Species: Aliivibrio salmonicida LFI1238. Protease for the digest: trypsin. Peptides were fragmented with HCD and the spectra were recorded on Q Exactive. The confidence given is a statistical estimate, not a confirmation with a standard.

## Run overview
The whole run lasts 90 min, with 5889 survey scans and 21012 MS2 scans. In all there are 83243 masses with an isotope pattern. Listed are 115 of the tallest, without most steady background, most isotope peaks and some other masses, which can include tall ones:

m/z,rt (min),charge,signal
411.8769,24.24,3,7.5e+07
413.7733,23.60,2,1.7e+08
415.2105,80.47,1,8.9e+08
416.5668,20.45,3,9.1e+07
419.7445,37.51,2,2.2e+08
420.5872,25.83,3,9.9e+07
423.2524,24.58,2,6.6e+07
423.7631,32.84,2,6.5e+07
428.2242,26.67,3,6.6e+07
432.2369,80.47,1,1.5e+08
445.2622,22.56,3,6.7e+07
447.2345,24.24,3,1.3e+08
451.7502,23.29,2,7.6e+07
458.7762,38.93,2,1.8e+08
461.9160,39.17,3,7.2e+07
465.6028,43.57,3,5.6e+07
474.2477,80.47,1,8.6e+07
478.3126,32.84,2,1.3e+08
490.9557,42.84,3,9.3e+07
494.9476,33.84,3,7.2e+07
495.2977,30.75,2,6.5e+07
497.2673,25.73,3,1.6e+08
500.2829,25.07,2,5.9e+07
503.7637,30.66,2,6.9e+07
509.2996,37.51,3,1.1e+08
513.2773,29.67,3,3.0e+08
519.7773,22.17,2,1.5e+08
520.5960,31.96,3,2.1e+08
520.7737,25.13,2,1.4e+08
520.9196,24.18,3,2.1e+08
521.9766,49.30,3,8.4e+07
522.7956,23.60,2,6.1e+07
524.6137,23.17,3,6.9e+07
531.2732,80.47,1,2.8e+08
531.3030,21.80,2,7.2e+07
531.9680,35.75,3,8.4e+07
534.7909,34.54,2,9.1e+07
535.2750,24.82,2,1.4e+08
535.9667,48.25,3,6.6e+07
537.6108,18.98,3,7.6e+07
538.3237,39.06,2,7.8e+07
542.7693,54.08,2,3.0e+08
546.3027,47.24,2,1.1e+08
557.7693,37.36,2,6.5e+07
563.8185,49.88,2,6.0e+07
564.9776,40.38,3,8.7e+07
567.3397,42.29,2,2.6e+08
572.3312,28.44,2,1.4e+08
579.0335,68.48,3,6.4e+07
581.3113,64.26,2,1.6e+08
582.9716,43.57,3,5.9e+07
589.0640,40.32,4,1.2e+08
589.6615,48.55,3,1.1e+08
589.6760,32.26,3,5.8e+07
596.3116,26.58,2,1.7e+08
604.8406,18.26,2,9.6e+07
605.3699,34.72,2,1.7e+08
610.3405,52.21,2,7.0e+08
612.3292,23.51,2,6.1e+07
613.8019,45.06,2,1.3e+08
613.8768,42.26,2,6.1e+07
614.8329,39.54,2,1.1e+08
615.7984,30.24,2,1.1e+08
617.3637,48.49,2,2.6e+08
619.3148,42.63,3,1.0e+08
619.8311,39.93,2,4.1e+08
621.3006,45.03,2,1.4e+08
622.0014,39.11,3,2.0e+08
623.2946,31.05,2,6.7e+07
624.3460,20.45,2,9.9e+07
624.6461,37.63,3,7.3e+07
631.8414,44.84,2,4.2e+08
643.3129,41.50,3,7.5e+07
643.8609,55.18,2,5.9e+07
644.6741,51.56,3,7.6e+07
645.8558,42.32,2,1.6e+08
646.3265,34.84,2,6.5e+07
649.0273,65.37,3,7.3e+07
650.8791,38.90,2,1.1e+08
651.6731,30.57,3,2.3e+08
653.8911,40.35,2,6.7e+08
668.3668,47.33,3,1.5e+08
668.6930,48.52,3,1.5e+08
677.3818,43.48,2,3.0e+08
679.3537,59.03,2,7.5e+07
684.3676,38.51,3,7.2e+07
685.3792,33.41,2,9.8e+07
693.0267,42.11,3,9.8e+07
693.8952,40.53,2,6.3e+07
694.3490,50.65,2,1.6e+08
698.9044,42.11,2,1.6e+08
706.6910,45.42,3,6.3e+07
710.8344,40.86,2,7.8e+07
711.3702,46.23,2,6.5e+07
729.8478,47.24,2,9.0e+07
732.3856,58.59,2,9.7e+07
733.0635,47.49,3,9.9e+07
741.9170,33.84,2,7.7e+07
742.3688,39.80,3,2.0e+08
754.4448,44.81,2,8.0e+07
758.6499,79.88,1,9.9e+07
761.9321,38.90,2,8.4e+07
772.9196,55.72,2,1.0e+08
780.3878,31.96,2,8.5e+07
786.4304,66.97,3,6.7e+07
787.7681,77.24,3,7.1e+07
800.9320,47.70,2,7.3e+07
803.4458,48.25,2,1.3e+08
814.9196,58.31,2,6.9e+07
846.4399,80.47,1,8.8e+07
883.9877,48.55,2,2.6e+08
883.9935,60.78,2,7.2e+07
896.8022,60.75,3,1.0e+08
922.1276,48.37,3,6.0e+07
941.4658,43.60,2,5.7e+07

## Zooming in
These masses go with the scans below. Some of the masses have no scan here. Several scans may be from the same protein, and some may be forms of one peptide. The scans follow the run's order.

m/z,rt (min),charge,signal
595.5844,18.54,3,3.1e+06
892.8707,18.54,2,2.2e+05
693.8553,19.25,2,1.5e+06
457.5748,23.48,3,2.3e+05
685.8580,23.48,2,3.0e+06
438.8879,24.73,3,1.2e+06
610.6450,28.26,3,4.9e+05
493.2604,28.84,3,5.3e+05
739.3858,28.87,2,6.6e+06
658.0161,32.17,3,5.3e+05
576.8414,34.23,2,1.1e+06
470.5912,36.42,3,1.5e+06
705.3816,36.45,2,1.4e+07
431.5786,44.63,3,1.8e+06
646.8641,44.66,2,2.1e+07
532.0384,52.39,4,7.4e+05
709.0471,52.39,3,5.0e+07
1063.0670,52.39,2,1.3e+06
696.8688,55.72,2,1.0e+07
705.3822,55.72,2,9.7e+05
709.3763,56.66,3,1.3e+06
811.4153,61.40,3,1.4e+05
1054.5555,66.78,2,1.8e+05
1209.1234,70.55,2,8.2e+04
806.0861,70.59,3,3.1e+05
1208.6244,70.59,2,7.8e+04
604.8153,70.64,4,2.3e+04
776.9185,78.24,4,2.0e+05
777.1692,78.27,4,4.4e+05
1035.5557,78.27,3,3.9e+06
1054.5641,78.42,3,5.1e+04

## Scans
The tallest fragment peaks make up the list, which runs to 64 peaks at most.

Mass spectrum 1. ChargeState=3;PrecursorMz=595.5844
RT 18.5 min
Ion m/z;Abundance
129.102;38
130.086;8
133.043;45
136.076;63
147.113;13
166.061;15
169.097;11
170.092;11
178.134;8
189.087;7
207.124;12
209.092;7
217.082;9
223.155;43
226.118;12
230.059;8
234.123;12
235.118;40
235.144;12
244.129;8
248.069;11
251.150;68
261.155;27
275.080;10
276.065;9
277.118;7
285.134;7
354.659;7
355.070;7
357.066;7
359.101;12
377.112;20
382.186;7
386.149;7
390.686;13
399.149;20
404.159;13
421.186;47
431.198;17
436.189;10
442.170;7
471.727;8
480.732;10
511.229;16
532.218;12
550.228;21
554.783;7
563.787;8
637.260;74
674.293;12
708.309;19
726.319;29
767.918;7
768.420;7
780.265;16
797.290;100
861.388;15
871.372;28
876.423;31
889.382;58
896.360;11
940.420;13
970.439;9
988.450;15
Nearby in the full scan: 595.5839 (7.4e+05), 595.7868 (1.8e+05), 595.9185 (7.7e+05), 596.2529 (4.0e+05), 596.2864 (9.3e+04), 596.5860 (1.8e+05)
Suggested sequence: GGTPHFEYVC(+57.02)SEC(+57.02)NK - confident, 99%
Ions assigned: {"y1-H2O": 129.102, "y1-NH3": 130.086, "Imm-C(cam)": 133.043, "Imm-Y": 136.076, "y1": 147.113, "int SE-CO": 189.087, "int PH-CO": 207.124, "int SE": 217.082, "int C(+57.02)S-H2O": 230.059, "int PH": 235.118, "y2-NH3": 244.129, "int C(+57.02)S": 248.069, "y2": 261.155, "int C(+57.02)N": 275.080, "int FE": 277.118, "int HF": 285.134, "b7-H2O^2": 354.659, "int C(+57.02)SE-H2O": 359.101, "int C(+57.02)SE": 377.112, "int PHF": 382.186, "y6^2": 399.149, "y3-NH3": 404.159, "y3": 421.186, "b8-H2O^2": 436.189, "int PHFE": 511.229, "y4-H2O": 532.218, "y4": 550.228, "y5": 637.260, "int PHFEY": 674.293, "b7-H2O": 708.309, "b7": 726.319, "y6-NH3": 780.265, "y6": 797.290, "a8": 861.388, "b8-H2O": 871.372, "b8": 889.382, "y7": 896.360, "b9-H2O": 970.439, "b9": 988.450}

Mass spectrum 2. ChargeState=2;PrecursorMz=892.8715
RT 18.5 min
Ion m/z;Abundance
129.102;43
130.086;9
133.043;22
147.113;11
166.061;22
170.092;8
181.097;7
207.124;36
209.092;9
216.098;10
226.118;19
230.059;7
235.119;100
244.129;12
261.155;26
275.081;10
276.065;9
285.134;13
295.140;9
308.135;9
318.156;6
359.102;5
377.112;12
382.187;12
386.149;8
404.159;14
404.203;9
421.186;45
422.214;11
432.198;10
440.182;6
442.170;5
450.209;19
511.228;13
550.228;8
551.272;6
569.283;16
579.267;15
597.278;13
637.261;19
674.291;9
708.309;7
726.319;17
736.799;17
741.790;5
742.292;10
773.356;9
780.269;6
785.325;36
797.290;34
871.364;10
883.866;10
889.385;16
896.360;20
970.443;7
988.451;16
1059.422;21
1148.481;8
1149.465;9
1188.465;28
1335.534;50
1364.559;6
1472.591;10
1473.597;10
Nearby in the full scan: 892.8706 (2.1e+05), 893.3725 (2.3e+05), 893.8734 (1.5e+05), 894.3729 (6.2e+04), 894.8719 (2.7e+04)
Same neutral mass as scan 1, at another charge and at about the same time. Shared peaks include scan 1's b9, y1, y2, y3, y4, y5, y6 and y7.
Suggested sequence: GGTPHFEYVC(+57.02)SEC(+57.02)NK - confident, 99%
Ions assigned: {"y1-H2O": 129.102, "y1-NH3": 130.086, "Imm-C(cam)": 133.043, "y1": 147.113, "int PH-CO": 207.124, "b3": 216.098, "int PH": 235.119, "y2-NH3": 244.129, "y2": 261.155, "int C(+57.02)N": 275.081, "int HF": 285.134, "b4-H2O": 295.140, "int C(+57.02)SE-H2O": 359.102, "int C(+57.02)SE": 377.112, "int PHF": 382.187, "y3-NH3": 404.159, "y3": 421.186, "a5": 422.214, "b5-H2O": 432.198, "int FEY": 440.182, "b5": 450.209, "int PHFE": 511.228, "y4": 550.228, "a6": 569.283, "b6-H2O": 579.267, "b6": 597.278, "y5": 637.261, "int PHFEY": 674.291, "b7-H2O": 708.309, "b7": 726.319, "y11^2": 736.799, "int PHFEYV": 773.356, "y6-NH3": 780.269, "y12^2": 785.325, "y6": 797.290, "b8-H2O": 871.364, "p-H2O^2": 883.866, "b8": 889.385, "y7": 896.360, "b9-H2O": 970.443, "b9": 988.451, "y8": 1059.422, "b10": 1148.481, "y9": 1188.465, "y10": 1335.534, "b12": 1364.559, "y11": 1472.591, "y11+i": 1473.597}

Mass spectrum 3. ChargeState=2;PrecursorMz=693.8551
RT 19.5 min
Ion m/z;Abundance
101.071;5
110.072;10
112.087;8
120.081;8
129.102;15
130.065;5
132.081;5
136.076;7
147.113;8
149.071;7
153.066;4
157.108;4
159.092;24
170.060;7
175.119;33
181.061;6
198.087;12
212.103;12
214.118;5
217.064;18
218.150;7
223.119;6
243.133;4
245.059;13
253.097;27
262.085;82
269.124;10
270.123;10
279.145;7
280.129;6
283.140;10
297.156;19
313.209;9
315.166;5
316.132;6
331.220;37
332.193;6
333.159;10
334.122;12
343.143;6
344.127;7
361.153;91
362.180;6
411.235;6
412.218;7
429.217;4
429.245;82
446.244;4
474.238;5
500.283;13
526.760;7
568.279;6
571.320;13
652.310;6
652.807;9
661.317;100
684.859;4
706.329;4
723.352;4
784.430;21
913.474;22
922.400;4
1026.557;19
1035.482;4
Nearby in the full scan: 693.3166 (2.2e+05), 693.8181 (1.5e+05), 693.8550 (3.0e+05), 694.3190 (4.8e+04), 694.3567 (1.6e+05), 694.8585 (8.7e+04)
Suggested sequence: M(+15.99)NVIEGGVAAPNAK - confident, 99%
Ions assigned: {"y1-H2O": 129.102, "y1": 147.113, "b2-CH4SO": 198.087, "int PN": 212.103, "int NV": 214.118, "y2": 218.150, "int IE": 243.133, "b2-NH3": 245.059, "b2": 262.085, "int APN": 283.140, "b3-CH4SO": 297.156, "y3-NH3": 315.166, "y3": 332.193, "a3": 333.159, "b3-H2O": 343.143, "b3-NH3": 344.127, "b3": 361.153, "y4-H2O": 411.235, "y4-NH3": 412.218, "y4": 429.245, "a4": 446.244, "b4": 474.238, "y5": 500.283, "y6": 571.320, "y9": 784.430, "y10": 913.474, "y11": 1026.557}

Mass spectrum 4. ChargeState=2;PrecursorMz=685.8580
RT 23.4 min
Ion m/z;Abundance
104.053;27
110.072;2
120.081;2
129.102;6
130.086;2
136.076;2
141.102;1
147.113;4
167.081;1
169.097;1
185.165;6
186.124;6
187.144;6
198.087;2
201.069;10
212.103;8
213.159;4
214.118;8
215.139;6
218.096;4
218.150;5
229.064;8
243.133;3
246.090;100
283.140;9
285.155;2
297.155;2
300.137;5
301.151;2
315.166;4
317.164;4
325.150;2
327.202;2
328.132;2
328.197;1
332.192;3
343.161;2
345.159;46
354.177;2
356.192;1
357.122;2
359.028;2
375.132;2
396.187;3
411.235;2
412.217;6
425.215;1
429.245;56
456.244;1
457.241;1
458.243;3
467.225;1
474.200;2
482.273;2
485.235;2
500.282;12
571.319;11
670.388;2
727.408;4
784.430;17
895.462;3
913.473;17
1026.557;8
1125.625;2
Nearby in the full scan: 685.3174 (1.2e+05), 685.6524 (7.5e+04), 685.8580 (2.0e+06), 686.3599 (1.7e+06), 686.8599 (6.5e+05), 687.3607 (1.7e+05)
Compared with scan 3, the neutral mass is about 15.99 Da lighter. Recurring here: that scan's y2, y3, y4, y5, y6, y9, y10 and y11. Moved by the same mass: that scan's b2 to 246.090, b3 to 345.159, b4 to 458.243.
Suggested sequence: MNVIEGGVAAPNAK - confident, 99%
Ions assigned: {"Imm-M": 104.053, "y1-H2O": 129.102, "y1-NH3": 130.086, "int AP-CO": 141.102, "y1": 147.113, "int AP": 169.097, "int VI-CO": 185.165, "int NV-CO": 186.124, "int PN": 212.103, "int VI": 213.159, "int NV": 214.118, "int IE-CO": 215.139, "a2": 218.096, "y2": 218.150, "b2-NH3": 229.064, "int IE": 243.133, "b2": 246.090, "int APN": 283.140, "int GGVA": 285.155, "y3-NH3": 315.166, "a3": 317.164, "int NVI": 327.202, "b3-NH3": 328.132, "y3": 332.192, "int EGGV": 343.161, "b3": 345.159, "int AAPN": 354.177, "y4-H2O": 411.235, "y4-NH3": 412.217, "y4": 429.245, "int NVIE": 456.244, "y10^2": 457.241, "b4": 458.243, "y5": 500.282, "y6": 571.319, "y7": 670.388, "y8": 727.408, "y9": 784.430, "y10-H2O": 895.462, "y10": 913.473, "y11": 1026.557, "y12": 1125.625}

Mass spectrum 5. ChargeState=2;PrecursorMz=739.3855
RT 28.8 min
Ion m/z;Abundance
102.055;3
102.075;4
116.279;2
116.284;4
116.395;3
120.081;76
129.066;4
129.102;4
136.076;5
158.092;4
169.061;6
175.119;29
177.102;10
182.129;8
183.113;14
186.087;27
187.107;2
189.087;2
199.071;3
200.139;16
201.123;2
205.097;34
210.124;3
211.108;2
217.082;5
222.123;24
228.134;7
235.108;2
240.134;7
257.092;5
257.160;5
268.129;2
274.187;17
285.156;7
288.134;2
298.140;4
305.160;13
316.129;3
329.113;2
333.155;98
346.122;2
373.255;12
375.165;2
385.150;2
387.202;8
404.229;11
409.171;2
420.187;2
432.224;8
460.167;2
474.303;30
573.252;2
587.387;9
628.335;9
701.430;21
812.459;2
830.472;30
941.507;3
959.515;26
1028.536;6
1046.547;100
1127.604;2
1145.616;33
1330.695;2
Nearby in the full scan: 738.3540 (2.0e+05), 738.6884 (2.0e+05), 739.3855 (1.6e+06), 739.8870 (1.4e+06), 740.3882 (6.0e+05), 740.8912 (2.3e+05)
Suggested sequence: FGQVSEENITVVR - confident, 99%
Ions assigned: {"Imm-E": 102.055, "Imm-F": 120.081, "y1-NH3": 158.092, "y1": 175.119, "a2": 177.102, "int TV-H2O": 183.113, "int GQ": 186.087, "int VS": 187.107, "int SE-CO": 189.087, "int SE-H2O": 199.071, "int QV-CO": 200.139, "int TV": 201.123, "b2": 205.097, "int SE": 217.082, "int QV": 228.134, "y2-NH3": 257.160, "y2": 274.187, "int GQV": 285.156, "a3": 305.160, "b3-NH3": 316.129, "b3": 333.155, "int SEE": 346.122, "y3": 373.255, "a4": 404.229, "b4": 432.224, "int SEEN": 460.167, "y4": 474.303, "y5": 587.387, "y11-H2O^2": 628.335, "y6": 701.430, "y7-H2O": 812.459, "y7": 830.472, "y8-H2O": 941.507, "y8": 959.515, "y9-H2O": 1028.536, "y9": 1046.547, "y10-H2O": 1127.604, "y10": 1145.616, "y12": 1330.695}

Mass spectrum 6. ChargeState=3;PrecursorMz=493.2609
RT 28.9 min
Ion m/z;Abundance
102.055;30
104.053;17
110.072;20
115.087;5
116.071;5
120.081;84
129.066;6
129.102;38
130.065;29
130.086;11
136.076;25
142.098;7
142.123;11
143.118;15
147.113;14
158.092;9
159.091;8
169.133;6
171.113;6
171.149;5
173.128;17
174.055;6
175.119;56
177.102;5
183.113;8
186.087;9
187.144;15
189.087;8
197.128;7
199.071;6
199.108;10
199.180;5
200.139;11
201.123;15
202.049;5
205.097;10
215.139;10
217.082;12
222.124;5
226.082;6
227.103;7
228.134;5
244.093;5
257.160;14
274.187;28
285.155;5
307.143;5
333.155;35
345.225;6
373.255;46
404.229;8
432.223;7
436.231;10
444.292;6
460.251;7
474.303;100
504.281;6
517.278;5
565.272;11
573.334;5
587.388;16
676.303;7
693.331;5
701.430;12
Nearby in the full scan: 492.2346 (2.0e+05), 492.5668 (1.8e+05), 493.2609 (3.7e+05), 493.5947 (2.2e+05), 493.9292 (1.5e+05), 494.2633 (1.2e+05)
Same neutral mass as scan 5, in a different charge state and at about the same time. Recurring here: scan 5's b3, b4, y1, y2, y3, y4, y5 and y6.
Suggested sequence: FGQVSEENITVVR - confident, 99%
Ions assigned: {"Imm-E": 102.055, "Imm-F": 120.081, "y1-NH3": 158.092, "int TV-CO": 173.128, "y1": 175.119, "a2": 177.102, "int TV-H2O": 183.113, "int GQ": 186.087, "int IT-CO": 187.144, "int SE-CO": 189.087, "int IT-H2O": 197.128, "int SE-H2O": 199.071, "int QV-CO": 200.139, "int TV": 201.123, "b2": 205.097, "int IT": 215.139, "int SE": 217.082, "int EN-H2O": 226.082, "int QV": 228.134, "int EN": 244.093, "y2-NH3": 257.160, "y2": 274.187, "int GQV": 285.155, "b3": 333.155, "y3": 373.255, "a4": 404.229, "b4": 432.223, "y4": 474.303, "y5": 587.388, "y6": 701.430}
Probably mixed in: KLDFM(+15.99)MQEFNR (3+), giving y3 436.231, b4 504.281, y4 565.272, y5 693.331

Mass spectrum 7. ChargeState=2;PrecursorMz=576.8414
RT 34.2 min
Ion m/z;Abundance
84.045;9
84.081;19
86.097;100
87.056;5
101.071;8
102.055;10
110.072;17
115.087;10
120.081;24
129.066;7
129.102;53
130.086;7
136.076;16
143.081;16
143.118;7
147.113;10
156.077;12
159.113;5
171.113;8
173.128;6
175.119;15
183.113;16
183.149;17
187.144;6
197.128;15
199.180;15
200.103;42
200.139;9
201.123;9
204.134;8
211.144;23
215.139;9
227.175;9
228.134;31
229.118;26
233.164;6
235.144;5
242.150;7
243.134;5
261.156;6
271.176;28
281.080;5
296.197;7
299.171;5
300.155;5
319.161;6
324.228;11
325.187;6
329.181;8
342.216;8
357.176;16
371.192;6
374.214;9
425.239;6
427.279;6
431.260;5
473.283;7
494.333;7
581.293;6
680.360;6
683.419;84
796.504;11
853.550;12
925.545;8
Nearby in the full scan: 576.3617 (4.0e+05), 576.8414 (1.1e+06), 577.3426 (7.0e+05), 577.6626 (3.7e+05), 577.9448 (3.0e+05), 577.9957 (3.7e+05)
Suggested sequence: GAVELPLVAQR - confident, 99%
Ions assigned: {"Imm-E-H2O": 84.045, "Imm-L/I": 86.097, "a2": 101.071, "Imm-E": 102.055, "b2": 129.066, "y1": 175.119, "a3": 200.139, "b3": 228.134, "int VAQ": 299.171, "int AVE": 300.155, "int LPL": 324.228, "a4": 329.181, "y6^2": 342.216, "b4": 357.176, "y3": 374.214, "y4": 473.283, "y6": 683.419, "y7": 796.504, "y8": 925.545}

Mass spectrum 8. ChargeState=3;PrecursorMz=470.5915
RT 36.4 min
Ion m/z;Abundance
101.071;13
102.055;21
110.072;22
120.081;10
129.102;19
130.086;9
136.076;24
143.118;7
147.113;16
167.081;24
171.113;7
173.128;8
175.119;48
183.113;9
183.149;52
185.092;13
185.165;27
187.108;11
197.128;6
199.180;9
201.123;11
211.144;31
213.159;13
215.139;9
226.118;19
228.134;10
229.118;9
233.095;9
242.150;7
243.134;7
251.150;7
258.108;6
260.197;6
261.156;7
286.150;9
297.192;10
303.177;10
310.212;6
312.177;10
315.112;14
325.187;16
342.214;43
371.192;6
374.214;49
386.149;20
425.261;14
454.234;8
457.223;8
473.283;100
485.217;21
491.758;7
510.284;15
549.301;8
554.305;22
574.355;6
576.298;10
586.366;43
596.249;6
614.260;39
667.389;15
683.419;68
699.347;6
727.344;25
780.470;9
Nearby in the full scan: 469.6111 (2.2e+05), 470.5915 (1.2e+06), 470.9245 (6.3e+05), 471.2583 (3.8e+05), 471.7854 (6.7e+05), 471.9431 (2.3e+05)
Relative to scan 7, this peptide measures about 257.08 Da heavier. The peaks in common include scan 7's y1, y3, y4, y6 and y6^2. Shifted by that mass: that scan's b2 to 386.149 (b4 here), b3 to 485.217 (b5 here), b4 to 614.260 (b6 here).
Suggested sequence: C(+57.02)PGAVELPLVAQR - confident, 99%
Ions assigned: {"Imm-Q": 101.071, "Imm-E": 102.055, "int AV-CO": 143.118, "int AV": 171.113, "y1": 175.119, "int LP-CO": 183.149, "int LV-CO": 185.165, "int VE-CO": 201.123, "int LP": 211.144, "int LV": 213.159, "int EL-CO": 215.139, "int PGA": 226.118, "int GAV": 228.134, "int VE": 229.118, "int EL": 243.134, "y2-NH3": 286.150, "y2": 303.177, "int PLV": 310.212, "b3": 315.112, "int PGAV": 325.187, "y6^2": 342.214, "y3": 374.214, "b4": 386.149, "a5": 457.223, "y4": 473.283, "b5": 485.217, "y5": 586.366, "b6-H2O": 596.249, "b6": 614.260, "y6": 683.419, "a7": 699.347, "b7": 727.344}

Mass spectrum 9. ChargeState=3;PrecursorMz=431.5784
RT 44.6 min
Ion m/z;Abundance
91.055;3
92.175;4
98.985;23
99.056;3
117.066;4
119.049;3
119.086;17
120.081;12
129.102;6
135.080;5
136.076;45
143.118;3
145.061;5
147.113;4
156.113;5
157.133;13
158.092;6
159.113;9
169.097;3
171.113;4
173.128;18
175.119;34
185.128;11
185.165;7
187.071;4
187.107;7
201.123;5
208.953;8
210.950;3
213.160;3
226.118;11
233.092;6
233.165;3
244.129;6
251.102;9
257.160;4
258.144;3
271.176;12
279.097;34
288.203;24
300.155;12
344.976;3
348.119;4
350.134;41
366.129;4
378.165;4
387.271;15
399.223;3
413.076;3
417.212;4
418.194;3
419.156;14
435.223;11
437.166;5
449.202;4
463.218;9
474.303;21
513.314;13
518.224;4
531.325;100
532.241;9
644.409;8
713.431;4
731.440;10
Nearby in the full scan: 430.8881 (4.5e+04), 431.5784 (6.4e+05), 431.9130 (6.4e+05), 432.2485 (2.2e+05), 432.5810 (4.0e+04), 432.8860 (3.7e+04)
Suggested sequence: YDAIVSLGSVIR - confident, 99%
Ions assigned: {"int GS-CO": 117.066, "Imm-Y": 136.076, "int LG-CO": 143.118, "int GS": 145.061, "int AI-CO": 157.133, "y1-NH3": 158.092, "int VS-CO": 159.113, "int VS-H2O": 169.097, "int LG": 171.113, "int SL-CO": 173.128, "y1": 175.119, "int AI": 185.128, "int IV-CO": 185.165, "int DA": 187.071, "int VS": 187.107, "int SL": 201.123, "int IV": 213.160, "int GSV-H2O": 226.118, "int GSV": 244.129, "a2": 251.102, "y5-H2O^2": 257.160, "int SLG": 258.144, "y2-NH3": 271.176, "b2": 279.097, "y2": 288.203, "int DAI": 300.155, "b3": 350.134, "y3": 387.271, "int DAIV": 399.223, "a4": 435.223, "b4": 463.218, "y4": 474.303, "y5-H2O": 513.314, "y5": 531.325, "y6": 644.409, "y7-H2O": 713.431, "y7": 731.440}

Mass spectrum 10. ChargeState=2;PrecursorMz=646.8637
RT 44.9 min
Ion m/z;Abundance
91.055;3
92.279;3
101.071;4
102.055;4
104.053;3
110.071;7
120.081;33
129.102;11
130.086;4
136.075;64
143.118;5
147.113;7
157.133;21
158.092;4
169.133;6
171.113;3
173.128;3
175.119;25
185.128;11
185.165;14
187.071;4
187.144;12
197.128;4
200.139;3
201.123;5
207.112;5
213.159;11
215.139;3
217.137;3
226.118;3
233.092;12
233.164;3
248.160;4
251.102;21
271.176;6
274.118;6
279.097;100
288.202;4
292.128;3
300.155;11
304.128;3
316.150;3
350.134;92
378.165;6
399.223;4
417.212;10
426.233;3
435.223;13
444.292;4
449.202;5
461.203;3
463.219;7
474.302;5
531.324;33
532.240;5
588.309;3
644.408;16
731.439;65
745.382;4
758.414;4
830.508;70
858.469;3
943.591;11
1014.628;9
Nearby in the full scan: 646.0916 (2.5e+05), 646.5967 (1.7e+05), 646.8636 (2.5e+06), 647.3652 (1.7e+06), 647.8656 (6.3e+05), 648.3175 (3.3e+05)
The same neutral mass as scan 9, in a different charge state and at about the same time. Recurring here: that scan's b3, b4, y1, y2, y4, y5, y6 and y7.
Suggested sequence: YDAIVSLGSVIR - confident, 99%
Ions assigned: {"Imm-Y": 136.075, "int LG-CO": 143.118, "int AI-CO": 157.133, "y1-NH3": 158.092, "int LG": 171.113, "int SL-CO": 173.128, "y1": 175.119, "int AI": 185.128, "int IV-CO": 185.165, "int DA": 187.071, "int SL": 201.123, "int IV": 213.159, "a2": 251.102, "y2-NH3": 271.176, "b2": 279.097, "y2": 288.202, "int DAI": 300.155, "b3": 350.134, "int DAIV": 399.223, "a4": 435.223, "b4": 463.219, "y4": 474.302, "y5": 531.324, "y6": 644.408, "y7": 731.439, "y8": 830.508, "y9": 943.591, "y10": 1014.628}

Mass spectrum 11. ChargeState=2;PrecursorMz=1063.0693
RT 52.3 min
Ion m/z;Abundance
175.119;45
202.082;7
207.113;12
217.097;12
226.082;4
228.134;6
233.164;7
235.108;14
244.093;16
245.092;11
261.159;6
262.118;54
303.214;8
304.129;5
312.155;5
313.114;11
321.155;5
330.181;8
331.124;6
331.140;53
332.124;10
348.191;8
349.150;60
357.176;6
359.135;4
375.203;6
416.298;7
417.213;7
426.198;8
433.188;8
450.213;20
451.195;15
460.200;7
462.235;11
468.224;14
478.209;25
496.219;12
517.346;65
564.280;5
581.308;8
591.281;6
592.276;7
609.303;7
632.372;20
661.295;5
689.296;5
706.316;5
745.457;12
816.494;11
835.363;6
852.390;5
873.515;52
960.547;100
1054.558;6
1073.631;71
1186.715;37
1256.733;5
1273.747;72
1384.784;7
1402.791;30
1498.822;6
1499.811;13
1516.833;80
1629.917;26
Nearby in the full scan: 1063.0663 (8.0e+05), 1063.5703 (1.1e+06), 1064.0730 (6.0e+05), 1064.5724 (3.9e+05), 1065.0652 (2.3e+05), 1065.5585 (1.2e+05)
Suggested sequence: FNSFINESLLSGAIDTLKR - confident, 99%
Ions assigned: {"y1": 175.119, "int NS": 202.082, "int SF-CO": 207.113, "int SF-H2O": 217.097, "int NE-H2O": 226.082, "int IN": 228.134, "int FI-CO": 233.164, "int SF": 235.108, "int NE": 244.093, "b2-NH3": 245.092, "int FI": 261.159, "b2": 262.118, "y2": 303.214, "int NES-H2O": 313.114, "a3": 321.155, "int SFI-H2O": 330.181, "int NES": 331.124, "b3-H2O": 331.140, "b3-NH3": 332.124, "int SFI": 348.191, "b3": 349.150, "int INE": 357.176, "int FIN": 375.203, "y3": 416.298, "int NSFI": 462.235, "a4": 468.224, "b4-H2O": 478.209, "b4": 496.219, "y4": 517.346, "a5": 581.308, "b5-NH3": 592.276, "b5": 609.303, "y5": 632.372, "b6-NH3": 706.316, "y6": 745.457, "y7": 816.494, "b7-NH3": 835.363, "b7": 852.390, "y8": 873.515, "y9": 960.547, "p-NH3^2": 1054.558, "y10": 1073.631, "y11": 1186.715, "y12": 1273.747, "y13-H2O": 1384.784, "y13": 1402.791, "y14-H2O": 1498.822, "y14-NH3": 1499.811, "y14": 1516.833, "y15": 1629.917}

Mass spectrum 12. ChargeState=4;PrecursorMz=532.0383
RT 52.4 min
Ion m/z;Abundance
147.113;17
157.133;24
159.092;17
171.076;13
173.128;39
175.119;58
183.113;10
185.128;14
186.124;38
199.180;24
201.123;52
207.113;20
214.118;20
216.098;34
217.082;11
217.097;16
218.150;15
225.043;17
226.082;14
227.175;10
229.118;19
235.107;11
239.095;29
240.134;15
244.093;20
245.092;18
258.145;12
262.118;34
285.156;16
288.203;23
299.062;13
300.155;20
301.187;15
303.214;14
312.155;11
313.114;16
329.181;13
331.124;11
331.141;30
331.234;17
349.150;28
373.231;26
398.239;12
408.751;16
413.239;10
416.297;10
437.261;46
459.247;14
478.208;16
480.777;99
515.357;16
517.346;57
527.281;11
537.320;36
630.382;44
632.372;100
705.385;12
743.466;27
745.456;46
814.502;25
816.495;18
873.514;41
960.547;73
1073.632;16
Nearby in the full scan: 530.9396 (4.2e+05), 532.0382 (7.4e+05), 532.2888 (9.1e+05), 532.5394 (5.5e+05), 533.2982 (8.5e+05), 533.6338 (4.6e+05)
Same neutral mass as scan 11, at another charge and at about the same time. Recurring here: that scan's y3, y4, y5, y6, y7, y8, y9 and y10.
Suggested sequence: FNSFINESLLSGAIDTLKR - confident, 99%
Ions assigned: {"int AI-CO": 157.133, "int SL-CO": 173.128, "y1": 175.119, "int SL-H2O": 183.113, "int AI": 185.128, "int LL-CO": 199.180, "int SL": 201.123, "int SF-CO": 207.113, "int SGA": 216.098, "int ES": 217.082, "int SF-H2O": 217.097, "int NE-H2O": 226.082, "int LL": 227.175, "int ID": 229.118, "int SF": 235.107, "int LSG-H2O": 240.134, "int NE": 244.093, "b2-NH3": 245.092, "int LSG": 258.145, "b2": 262.118, "int AID": 300.155, "y2": 303.214, "int NES-H2O": 313.114, "int LSGA": 329.181, "int NES": 331.124, "b3-H2O": 331.141, "b3": 349.150, "y6^2": 373.231, "y7^2": 408.751, "y3": 416.297, "y8^2": 437.261, "b4-H2O": 478.208, "y9^2": 480.777, "y4": 517.346, "y10^2": 537.320, "y5": 632.372, "y6": 745.456, "y7": 816.495, "y8": 873.514, "y9": 960.547, "y10": 1073.632}

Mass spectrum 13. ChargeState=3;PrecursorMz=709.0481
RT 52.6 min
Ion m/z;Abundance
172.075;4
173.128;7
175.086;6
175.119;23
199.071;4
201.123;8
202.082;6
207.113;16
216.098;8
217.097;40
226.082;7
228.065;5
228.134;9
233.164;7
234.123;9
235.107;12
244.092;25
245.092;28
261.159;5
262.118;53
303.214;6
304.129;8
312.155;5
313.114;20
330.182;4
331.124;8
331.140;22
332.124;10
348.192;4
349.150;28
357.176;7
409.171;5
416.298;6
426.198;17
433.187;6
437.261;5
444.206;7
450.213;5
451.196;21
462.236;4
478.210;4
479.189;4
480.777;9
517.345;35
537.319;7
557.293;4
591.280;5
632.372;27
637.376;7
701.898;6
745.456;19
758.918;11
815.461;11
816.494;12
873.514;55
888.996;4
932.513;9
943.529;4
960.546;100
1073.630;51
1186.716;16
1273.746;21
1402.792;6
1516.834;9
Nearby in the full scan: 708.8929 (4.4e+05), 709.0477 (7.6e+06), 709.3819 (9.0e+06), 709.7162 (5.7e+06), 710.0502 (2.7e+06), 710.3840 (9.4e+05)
Same neutral mass as scan 11, at another charge and at about the same time. Recurring here: scan 11's y7, y8, y9, y10, y11, y12, y13 and y14.
Suggested sequence: FNSFINESLLSGAIDTLKR - confident, 99%
Ions assigned: {"int SL-CO": 173.128, "y1": 175.119, "int SL": 201.123, "int NS": 202.082, "int SF-CO": 207.113, "int SGA": 216.098, "int SF-H2O": 217.097, "int NE-H2O": 226.082, "int IN": 228.134, "int FI-CO": 233.164, "a2": 234.123, "int SF": 235.107, "int NE": 244.092, "b2-NH3": 245.092, "int FI": 261.159, "b2": 262.118, "y2": 303.214, "int NES-H2O": 313.114, "int SFI-H2O": 330.182, "int NES": 331.124, "b3-H2O": 331.140, "b3-NH3": 332.124, "int SFI": 348.192, "b3": 349.150, "int INE": 357.176, "y3": 416.298, "y8^2": 437.261, "int INES": 444.206, "int NSFI": 462.236, "b4-H2O": 478.210, "b4-NH3": 479.189, "y9^2": 480.777, "y4": 517.345, "y10^2": 537.319, "y5": 632.372, "y12^2": 637.376, "y13^2": 701.898, "y6": 745.456, "y14^2": 758.918, "y15^2": 815.461, "y7": 816.494, "y8": 873.514, "y16^2": 888.996, "y17^2": 932.513, "y9": 960.546, "y10": 1073.630, "y11": 1186.716, "y12": 1273.746, "y13": 1402.792, "y14": 1516.834}

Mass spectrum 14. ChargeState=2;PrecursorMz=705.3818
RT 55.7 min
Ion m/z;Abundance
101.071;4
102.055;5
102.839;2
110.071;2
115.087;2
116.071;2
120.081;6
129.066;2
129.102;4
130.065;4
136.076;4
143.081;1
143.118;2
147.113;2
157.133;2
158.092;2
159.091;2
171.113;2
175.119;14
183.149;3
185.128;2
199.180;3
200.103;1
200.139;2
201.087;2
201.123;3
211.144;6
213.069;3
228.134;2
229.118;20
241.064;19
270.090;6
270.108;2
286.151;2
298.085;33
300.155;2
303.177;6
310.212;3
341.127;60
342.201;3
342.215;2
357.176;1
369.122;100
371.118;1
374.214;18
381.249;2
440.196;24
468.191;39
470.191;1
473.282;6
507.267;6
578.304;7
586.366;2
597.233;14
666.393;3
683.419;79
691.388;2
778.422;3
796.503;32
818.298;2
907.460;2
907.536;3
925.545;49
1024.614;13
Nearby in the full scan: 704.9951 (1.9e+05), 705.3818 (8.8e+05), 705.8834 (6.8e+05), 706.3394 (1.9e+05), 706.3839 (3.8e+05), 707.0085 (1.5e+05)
Same neutral mass as scan 8, in a different charge state, but 19 min later. Recurring here: scan 8's y1, y2, y3, y4, y5, y6 and y6^2.
Suggested sequence: C(+57.02)PGAVELPLVAQR - confident, 99%
Ions assigned: {"Imm-Q": 101.071, "Imm-E": 102.055, "y1-NH3": 158.092, "y1": 175.119, "int GAV": 228.134, "y2-NH3": 286.151, "int AVE": 300.155, "y2": 303.177, "int PLV": 310.212, "int VEL": 342.201, "y6^2": 342.215, "int GAVE": 357.176, "y3": 374.214, "int PLVA": 381.249, "y4": 473.282, "y5": 586.366, "y6-NH3": 666.393, "y6": 683.419, "y7": 796.503, "y8-H2O": 907.536, "y8": 925.545, "y9": 1024.614}

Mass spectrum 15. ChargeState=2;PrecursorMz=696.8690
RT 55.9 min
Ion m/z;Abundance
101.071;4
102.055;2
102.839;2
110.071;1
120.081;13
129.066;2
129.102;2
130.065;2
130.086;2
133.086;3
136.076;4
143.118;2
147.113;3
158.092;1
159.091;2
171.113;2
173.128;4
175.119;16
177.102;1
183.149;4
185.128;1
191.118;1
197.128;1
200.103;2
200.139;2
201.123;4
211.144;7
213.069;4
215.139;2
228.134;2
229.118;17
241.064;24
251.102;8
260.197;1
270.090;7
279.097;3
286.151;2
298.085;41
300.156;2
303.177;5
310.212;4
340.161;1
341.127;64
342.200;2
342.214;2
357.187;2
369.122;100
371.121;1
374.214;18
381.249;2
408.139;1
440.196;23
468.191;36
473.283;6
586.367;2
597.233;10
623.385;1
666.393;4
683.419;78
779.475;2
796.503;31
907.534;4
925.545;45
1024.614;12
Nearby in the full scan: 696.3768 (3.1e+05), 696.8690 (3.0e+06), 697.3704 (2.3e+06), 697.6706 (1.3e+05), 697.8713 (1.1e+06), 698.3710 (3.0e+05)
Relative to scan 14, this peptide measures about 17.03 Da lighter. The peaks in common include scan 14's y3, y4, y5, y6, y6^2, y7, y8 and y9.
Suggested sequence: C(+39.99)PGAVELPLVAQR - likely, 75%
Ions assigned: {"Imm-Q": 101.071, "Imm-E": 102.055, "int GA": 129.066, "int AV-CO": 143.118, "y1-NH3": 158.092, "int AV": 171.113, "y1": 175.119, "int LP-CO": 183.149, "int AQ": 200.103, "int VE-CO": 201.123, "int LP": 211.144, "a2": 213.069, "int GAV": 228.134, "int VE": 229.118, "b2": 241.064, "a3": 270.090, "y2-NH3": 286.151, "b3": 298.085, "int AVE": 300.156, "y2": 303.177, "int PLV": 310.212, "a4": 341.127, "int VEL": 342.200, "y6^2": 342.214, "y3-NH3": 357.187, "b4": 369.122, "y3": 374.214, "int PLVA": 381.249, "a5": 440.196, "b5": 468.191, "y4": 473.283, "y5": 586.367, "b6": 597.233, "y6-NH3": 666.393, "y6": 683.419, "y7-NH3": 779.475, "y7": 796.503, "y8-H2O": 907.534, "y8": 925.545, "y9": 1024.614}

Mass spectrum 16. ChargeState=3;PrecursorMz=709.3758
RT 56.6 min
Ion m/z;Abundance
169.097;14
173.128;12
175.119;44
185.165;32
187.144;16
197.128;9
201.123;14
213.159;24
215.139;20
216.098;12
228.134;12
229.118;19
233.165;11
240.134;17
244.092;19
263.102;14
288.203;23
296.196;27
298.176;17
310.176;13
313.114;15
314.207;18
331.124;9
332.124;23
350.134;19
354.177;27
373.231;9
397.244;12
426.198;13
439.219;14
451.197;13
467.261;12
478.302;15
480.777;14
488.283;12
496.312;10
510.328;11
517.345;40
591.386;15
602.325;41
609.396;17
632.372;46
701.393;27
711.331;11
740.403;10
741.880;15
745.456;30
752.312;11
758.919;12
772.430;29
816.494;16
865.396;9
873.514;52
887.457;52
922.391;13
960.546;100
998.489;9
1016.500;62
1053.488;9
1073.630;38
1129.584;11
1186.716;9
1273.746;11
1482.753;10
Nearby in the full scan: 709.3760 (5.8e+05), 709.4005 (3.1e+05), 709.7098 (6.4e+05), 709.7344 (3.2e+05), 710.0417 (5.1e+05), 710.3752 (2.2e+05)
Compared with scan 12, this peptide measures about 0.98 Da heavier. Recurring here: that scan's y5, y6, y6^2, y7, y8, y9, y9^2 and y10. Moved by the same mass: that scan's b2 to 263.102, b3 to 350.134.
Suggested sequence: FN(+0.98)SFINESLLSGAIDTLKR - confident, 98%
Ions assigned: {"y1": 175.119, "int SGA": 216.098, "b2": 263.102, "int SLL-H2O": 296.196, "int NES-H2O": 313.114, "int SLL": 314.207, "int NES": 331.124, "b3-H2O": 332.124, "b3": 350.134, "y6^2": 373.231, "y9^2": 480.777, "y4": 517.345, "y5": 632.372, "y6": 745.456, "y14^2": 758.919, "y7": 816.494, "y8": 873.514, "b8-H2O": 922.391, "y9": 960.546, "b9": 1053.488, "y10": 1073.630, "y11": 1186.716, "y12": 1273.746}

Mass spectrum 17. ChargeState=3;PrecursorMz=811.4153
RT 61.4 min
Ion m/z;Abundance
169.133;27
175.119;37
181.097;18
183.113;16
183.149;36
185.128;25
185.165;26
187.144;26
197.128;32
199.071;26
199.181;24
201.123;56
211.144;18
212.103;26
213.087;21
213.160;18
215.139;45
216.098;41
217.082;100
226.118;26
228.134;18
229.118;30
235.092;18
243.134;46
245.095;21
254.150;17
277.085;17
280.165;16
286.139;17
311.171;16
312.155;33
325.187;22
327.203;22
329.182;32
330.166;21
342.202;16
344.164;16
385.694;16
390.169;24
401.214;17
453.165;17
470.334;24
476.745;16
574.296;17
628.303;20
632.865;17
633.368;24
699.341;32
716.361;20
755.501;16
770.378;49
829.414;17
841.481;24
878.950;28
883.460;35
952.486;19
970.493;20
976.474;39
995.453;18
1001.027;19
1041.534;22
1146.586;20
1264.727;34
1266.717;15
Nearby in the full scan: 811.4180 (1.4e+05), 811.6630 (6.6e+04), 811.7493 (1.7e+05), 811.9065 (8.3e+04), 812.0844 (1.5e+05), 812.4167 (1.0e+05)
Suggested sequence: AGNKGAEAALSALEM(+15.99)INVLSQIES - probable, 90%
Ions assigned: {"y2-H2O": 217.082, "y2": 235.092, "int LSQ-H2O": 311.171, "int INV": 327.203, "int LSQ": 329.182, "y3-H2O": 330.166, "b9^2": 385.694, "int LEM(+15.99)": 390.169, "b11-H2O^2": 476.745, "b7": 628.303, "b8": 699.341, "b9": 770.378, "b17^2": 829.414, "b18^2": 878.950, "b10": 883.460, "b11-H2O": 952.486, "b11": 970.493, "b12": 1041.534}

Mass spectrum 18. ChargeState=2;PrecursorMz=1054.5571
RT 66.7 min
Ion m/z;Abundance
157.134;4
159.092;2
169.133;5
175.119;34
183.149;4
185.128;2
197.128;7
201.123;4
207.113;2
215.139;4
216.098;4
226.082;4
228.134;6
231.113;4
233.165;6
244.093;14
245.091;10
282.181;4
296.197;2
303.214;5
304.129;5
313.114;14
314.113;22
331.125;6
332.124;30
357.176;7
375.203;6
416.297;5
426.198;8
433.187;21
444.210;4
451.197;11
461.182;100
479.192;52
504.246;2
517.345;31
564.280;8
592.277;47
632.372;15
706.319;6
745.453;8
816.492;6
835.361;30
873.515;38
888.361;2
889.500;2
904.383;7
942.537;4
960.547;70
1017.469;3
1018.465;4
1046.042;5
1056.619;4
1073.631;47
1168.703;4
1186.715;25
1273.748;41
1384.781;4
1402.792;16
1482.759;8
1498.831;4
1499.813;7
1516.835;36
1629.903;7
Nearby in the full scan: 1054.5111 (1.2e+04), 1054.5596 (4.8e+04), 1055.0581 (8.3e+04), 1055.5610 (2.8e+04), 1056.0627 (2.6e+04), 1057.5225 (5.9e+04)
Compared with scan 13, this peptide measures about 17.02 Da lighter. Recurring here: that scan's y7, y8, y9, y10, y11, y12, y13 and y14. Shifted by that mass: that scan's b2 to 245.091, b3 to 332.124.
Suggested sequence: FN(-17.03)SFINESLLSGAIDTLKR - likely, 75%
Ions assigned: {"int AI-CO": 157.134, "y1": 175.119, "int AI": 185.128, "int TL-H2O": 197.128, "int SL": 201.123, "int TL": 215.139, "int SGA": 216.098, "int NE-H2O": 226.082, "int IN": 228.134, "int NE": 244.093, "b2": 245.091, "y2": 303.214, "a3": 304.129, "int NES-H2O": 313.114, "b3-H2O": 314.113, "int NES": 331.125, "b3": 332.124, "int INE": 357.176, "int FIN": 375.203, "y3": 416.297, "int INES": 444.210, "a4": 451.197, "b4-H2O": 461.182, "b4": 479.192, "int FINE": 504.246, "y4": 517.345, "a5": 564.280, "b5": 592.277, "y5": 632.372, "b6": 706.319, "y6": 745.453, "y7": 816.492, "b7": 835.361, "y8": 873.515, "b8-H2O": 904.383, "y9-H2O": 942.537, "y9": 960.547, "b9-H2O": 1017.469, "b9-H2O+i": 1018.465, "p-NH3^2": 1046.042, "y10": 1073.631, "y11-H2O": 1168.703, "y11": 1186.715, "y12": 1273.748, "y13-H2O": 1384.781, "y13": 1402.792, "y14-H2O": 1498.831, "y14-NH3": 1499.813, "y14": 1516.835, "y15": 1629.903}

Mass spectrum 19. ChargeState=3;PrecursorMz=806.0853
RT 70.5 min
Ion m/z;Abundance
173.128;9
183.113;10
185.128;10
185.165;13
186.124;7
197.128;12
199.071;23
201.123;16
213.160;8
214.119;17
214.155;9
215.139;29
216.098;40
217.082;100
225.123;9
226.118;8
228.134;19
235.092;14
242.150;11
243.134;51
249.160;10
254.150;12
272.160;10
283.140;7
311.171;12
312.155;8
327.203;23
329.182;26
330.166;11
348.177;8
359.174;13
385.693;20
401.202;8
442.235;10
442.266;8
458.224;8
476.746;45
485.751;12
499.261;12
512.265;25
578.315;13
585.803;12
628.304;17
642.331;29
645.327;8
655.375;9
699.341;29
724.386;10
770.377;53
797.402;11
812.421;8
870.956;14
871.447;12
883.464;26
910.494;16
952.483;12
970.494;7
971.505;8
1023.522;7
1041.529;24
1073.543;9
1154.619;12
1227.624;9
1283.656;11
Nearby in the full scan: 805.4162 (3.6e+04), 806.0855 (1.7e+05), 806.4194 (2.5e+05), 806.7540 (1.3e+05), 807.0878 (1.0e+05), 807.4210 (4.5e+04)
Relative to scan 17, the neutral mass is about 15.99 Da lighter. Recurring here: that scan's b7, b8, b9, b9^2, b10, b11, b12 and y2. Moved by the same mass, divided by the ion's charge: scan 17's b18^2 to 870.956.
Suggested sequence: AGNKGAEAALSALEMINVLSQIES - confident, 99%
Ions assigned: {"int LS-CO": 173.128, "int LS-H2O": 183.113, "int AL": 185.128, "int VL-CO": 185.165, "int KG": 186.124, "int LS": 201.123, "int VL": 213.160, "int NV": 214.119, "int QI-CO": 214.155, "int LE-CO": 215.139, "int SQ": 216.098, "y2-H2O": 217.082, "int LE-H2O": 225.123, "int IN": 228.134, "y2": 235.092, "int QI": 242.150, "int LE": 243.134, "int ALS-H2O": 254.150, "int ALS": 272.160, "int LSQ-H2O": 311.171, "int INV": 327.203, "int LSQ": 329.182, "y3-H2O": 330.166, "y3": 348.177, "int MIN": 359.174, "b9^2": 385.693, "int SALE": 401.202, "b10^2": 442.235, "int LSQI": 442.266, "y4-H2O": 458.224, "b11-H2O^2": 476.746, "b11^2": 485.751, "b6": 499.261, "b12-H2O^2": 512.265, "b7": 628.304, "b14^2": 642.331, "b8": 699.341, "b9": 770.377, "b18^2": 870.956, "y8-H2O": 871.447, "b10": 883.464, "b11-H2O": 952.483, "b11": 970.494, "b11+i": 971.505, "b12-H2O": 1023.522, "b12": 1041.529, "b13": 1154.619, "b14": 1283.656}

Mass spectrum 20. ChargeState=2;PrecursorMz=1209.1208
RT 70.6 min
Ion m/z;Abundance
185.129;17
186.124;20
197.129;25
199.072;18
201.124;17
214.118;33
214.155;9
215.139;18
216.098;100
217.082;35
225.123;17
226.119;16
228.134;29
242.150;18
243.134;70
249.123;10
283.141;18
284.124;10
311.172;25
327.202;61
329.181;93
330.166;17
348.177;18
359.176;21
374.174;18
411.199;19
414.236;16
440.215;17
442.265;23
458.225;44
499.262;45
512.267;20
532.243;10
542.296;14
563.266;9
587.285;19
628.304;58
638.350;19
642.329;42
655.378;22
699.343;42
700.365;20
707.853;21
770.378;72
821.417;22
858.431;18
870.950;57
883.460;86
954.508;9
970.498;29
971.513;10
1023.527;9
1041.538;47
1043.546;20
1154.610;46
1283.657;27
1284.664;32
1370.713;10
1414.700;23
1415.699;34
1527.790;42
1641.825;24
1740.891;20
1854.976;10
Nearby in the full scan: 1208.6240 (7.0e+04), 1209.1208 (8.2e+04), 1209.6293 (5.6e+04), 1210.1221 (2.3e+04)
Suggested sequence: AGNKGAEAALSALEMINVLSQIES as its M+1 isotope - confident, 99%
Ions assigned: {"int AL": 185.129, "int KG": 186.124, "int LS": 201.124, "int NV": 214.118, "int QI-CO": 214.155, "int LE-CO": 215.139, "int SQ": 216.098, "y2-H2O": 217.082, "int LE-H2O": 225.123, "int IN": 228.134, "int QI": 242.150, "int LE": 243.134, "int LSQ-H2O": 311.172, "int INV": 327.202, "int LSQ": 329.181, "y3-H2O": 330.166, "y3": 348.177, "int MIN": 359.176, "int LEM": 374.174, "b5-NH3": 411.199, "int NVLS": 414.236, "int LSQI": 442.265, "y4-H2O": 458.225, "b6": 499.262, "b12-H2O^2": 512.267, "y5": 563.266, "b7": 628.304, "b14^2": 642.329, "b8": 699.343, "b15^2": 707.853, "b9": 770.378, "b17^2": 821.417, "b18^2": 870.950, "b10": 883.460, "b11": 970.498, "b12-H2O": 1023.527, "b12": 1041.538, "b13": 1154.610, "b14": 1283.657, "b14+i": 1284.664, "b15": 1414.700, "b15+i": 1415.699, "b16": 1527.790, "b17": 1641.825, "b18": 1740.891}

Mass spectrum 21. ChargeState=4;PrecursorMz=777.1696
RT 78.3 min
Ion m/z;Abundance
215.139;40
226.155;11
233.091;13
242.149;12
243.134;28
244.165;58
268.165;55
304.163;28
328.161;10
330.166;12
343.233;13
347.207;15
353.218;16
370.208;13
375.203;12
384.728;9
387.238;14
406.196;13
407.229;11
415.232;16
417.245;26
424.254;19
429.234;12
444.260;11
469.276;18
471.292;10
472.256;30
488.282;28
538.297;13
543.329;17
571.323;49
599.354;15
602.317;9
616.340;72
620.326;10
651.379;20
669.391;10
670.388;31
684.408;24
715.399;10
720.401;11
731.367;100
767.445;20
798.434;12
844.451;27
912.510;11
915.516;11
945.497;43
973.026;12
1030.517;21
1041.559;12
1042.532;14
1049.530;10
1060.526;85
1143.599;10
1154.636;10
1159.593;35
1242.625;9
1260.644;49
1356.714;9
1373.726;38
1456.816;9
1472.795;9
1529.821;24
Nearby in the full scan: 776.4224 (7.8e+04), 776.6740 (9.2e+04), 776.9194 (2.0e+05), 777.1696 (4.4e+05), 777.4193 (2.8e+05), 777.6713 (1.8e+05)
Suggested sequence: GLAQVSLEYSIPVAFGVLTVDTIDQAIER as its M+1 isotope - confident, 99%
Ions assigned: {"int LT": 215.139, "b3": 242.149, "int LE": 243.134, "int PVA": 268.165, "y2": 304.163, "int SLE": 330.166, "b4": 370.208, "int VAFG": 375.203, "int LEY": 406.196, "int PVAF": 415.232, "y3": 417.245, "int VSLE": 429.234, "b5": 469.276, "int PVAFG": 472.256, "y4": 488.282, "b6-H2O": 538.297, "int PVAFGV": 571.323, "y5": 616.340, "b7-H2O": 651.379, "b7": 669.391, "y6": 731.367, "b8": 798.434, "y7": 844.451, "y8": 945.497, "b10-H2O": 1030.517, "y9": 1060.526, "b11-H2O": 1143.599, "y10": 1159.593, "y11-H2O": 1242.625, "y11": 1260.644, "y12": 1373.726, "y13": 1472.795, "y14": 1529.821}

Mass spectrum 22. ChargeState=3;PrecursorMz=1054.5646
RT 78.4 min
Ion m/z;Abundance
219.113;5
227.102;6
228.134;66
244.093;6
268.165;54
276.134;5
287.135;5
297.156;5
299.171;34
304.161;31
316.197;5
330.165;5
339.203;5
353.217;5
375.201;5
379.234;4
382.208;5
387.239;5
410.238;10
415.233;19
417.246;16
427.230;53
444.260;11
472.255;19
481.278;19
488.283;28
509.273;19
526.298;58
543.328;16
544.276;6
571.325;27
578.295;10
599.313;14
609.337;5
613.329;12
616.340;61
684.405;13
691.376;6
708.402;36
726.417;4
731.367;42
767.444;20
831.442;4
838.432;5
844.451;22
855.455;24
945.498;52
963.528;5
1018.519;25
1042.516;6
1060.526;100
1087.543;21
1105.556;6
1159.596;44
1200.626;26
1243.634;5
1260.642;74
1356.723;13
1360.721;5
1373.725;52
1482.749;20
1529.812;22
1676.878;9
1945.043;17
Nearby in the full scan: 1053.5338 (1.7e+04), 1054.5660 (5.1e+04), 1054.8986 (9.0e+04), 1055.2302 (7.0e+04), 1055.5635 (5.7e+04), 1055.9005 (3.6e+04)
Suggested sequence: (+57.02)-GLAQVSLEYSIPVAFGVLTVDTIDQAIER - likely, 75%
Ions assigned: {"int AF": 219.113, "b2": 228.134, "int DQ": 244.093, "int PVA": 268.165, "int AFG": 276.134, "y2-NH3": 287.135, "b3": 299.171, "y2": 304.161, "int SLE": 330.165, "int VAFG": 375.201, "int PVAF": 415.233, "y3": 417.246, "b4": 427.230, "int PVAFG": 472.255, "y4": 488.283, "b5-NH3": 509.273, "b5": 526.298, "int PVAFGV": 571.325, "y5-NH3": 599.313, "b6": 613.329, "y5": 616.340, "b7-H2O": 708.402, "b7": 726.417, "y6": 731.367, "b8-NH3": 838.432, "y7": 844.451, "b8": 855.455, "y8": 945.498, "y18-H2O^2": 963.528, "b9": 1018.519, "y9-H2O": 1042.516, "y9": 1060.526, "b10-H2O": 1087.543, "b10": 1105.556, "y10": 1159.596, "b11-H2O": 1200.626, "y11": 1260.642, "y12": 1373.725, "y14": 1529.812, "y15": 1676.878}

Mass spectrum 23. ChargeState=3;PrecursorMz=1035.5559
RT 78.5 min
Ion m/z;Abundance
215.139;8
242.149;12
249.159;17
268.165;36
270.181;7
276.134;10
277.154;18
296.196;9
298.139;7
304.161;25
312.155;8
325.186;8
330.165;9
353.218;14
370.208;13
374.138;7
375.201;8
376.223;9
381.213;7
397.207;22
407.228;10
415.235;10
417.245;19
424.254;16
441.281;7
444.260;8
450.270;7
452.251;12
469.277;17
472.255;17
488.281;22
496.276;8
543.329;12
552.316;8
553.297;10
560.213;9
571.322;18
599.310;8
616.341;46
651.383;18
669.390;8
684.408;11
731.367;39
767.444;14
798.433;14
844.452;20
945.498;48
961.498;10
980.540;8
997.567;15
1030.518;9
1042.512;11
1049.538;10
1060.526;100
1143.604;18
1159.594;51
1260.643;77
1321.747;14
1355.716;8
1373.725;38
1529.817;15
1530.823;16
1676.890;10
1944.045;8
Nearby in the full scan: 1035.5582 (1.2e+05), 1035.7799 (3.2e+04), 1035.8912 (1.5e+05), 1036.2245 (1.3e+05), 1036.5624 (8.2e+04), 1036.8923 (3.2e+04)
Suggested sequence: GLAQVSLEYSIPVAFGVLTVDTIDQAIER - confident, 99%
Ions assigned: {"int LT": 215.139, "b3": 242.149, "int PVA": 268.165, "int GVL": 270.181, "int AFG": 276.134, "y2": 304.161, "int SLE-H2O": 312.155, "int SLE": 330.165, "b4": 370.208, "int VAFG": 375.201, "int PVAF": 415.235, "y3": 417.245, "a5": 441.281, "b5-NH3": 452.251, "b5": 469.277, "int PVAFG": 472.255, "y4": 488.281, "int PVAFGV": 571.322, "y5-NH3": 599.310, "y5": 616.341, "b7-H2O": 651.383, "b7": 669.390, "y6": 731.367, "b8": 798.433, "y7": 844.452, "y8": 945.498, "b9": 961.498, "b10-H2O": 1030.518, "y9-H2O": 1042.512, "y9": 1060.526, "b11-H2O": 1143.604, "y10": 1159.594, "y11": 1260.643, "y12-H2O": 1355.716, "y12": 1373.725, "y14": 1529.817, "y14+i": 1530.823, "y15": 1676.890, "y18": 1944.045}

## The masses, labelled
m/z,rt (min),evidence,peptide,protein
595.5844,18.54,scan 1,GGTPHFEYVC(+57.02)SEC(+57.02)NK,ribH
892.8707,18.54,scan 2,GGTPHFEYVC(+57.02)SEC(+57.02)NK,ribH
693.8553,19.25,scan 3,M(+15.99)NVIEGGVAAPNAK,ribH
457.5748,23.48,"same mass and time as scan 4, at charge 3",MNVIEGGVAAPNAK,ribH
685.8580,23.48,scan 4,MNVIEGGVAAPNAK,ribH
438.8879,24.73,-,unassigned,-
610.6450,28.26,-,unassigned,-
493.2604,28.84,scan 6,FGQVSEENITVVR,ribH
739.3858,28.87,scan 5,FGQVSEENITVVR,ribH
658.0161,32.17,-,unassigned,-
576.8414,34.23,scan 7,GAVELPLVAQR,ribH
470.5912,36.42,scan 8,C(+57.02)PGAVELPLVAQR,ribH
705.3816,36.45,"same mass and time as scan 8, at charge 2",C(+57.02)PGAVELPLVAQR,ribH
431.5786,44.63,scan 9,YDAIVSLGSVIR,ribH
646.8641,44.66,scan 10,YDAIVSLGSVIR,ribH
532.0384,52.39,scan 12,FNSFINESLLSGAIDTLKR,ribH
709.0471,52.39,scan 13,FNSFINESLLSGAIDTLKR,ribH
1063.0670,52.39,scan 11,FNSFINESLLSGAIDTLKR,ribH
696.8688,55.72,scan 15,C(+39.99)PGAVELPLVAQR (uncertain),"ribH, if the peptide is right"
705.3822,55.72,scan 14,C(+57.02)PGAVELPLVAQR,ribH
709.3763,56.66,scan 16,FN(+0.98)SFINESLLSGAIDTLKR,ribH
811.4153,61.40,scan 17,AGNKGAEAALSALEM(+15.99)INVLSQIES,ribH
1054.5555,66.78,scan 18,FN(-17.03)SFINESLLSGAIDTLKR (uncertain),"ribH, if the peptide is right"
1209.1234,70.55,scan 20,AGNKGAEAALSALEMINVLSQIES as its M+1 isotope,ribH
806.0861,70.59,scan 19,AGNKGAEAALSALEMINVLSQIES,ribH
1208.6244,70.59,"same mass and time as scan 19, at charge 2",AGNKGAEAALSALEMINVLSQIES,ribH
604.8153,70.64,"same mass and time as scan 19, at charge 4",AGNKGAEAALSALEMINVLSQIES,ribH
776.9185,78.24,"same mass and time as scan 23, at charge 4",GLAQVSLEYSIPVAFGVLTVDTIDQAIER,ribH
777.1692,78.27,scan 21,GLAQVSLEYSIPVAFGVLTVDTIDQAIER as its M+1 isotope,ribH
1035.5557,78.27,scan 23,GLAQVSLEYSIPVAFGVLTVDTIDQAIER,ribH
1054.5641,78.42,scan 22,(+57.02)-GLAQVSLEYSIPVAFGVLTVDTIDQAIER (uncertain),"ribH, if the peptide is right"

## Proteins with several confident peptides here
- Scans 1, 2, 3, 4, 5, 6, 7, 8, 9, 10, 11, 12, 13, 14, 16, 17, 19, 20, 21 and 23: 9 peptides of 6,7-dimethyl-8-ribityllumazine synthase (ribH, B6EI99). These scans cover residues 1-14, 22-66, 73-128 and 133-156 of its 156 residues. Scans 15, 18 and 22 may belong here too.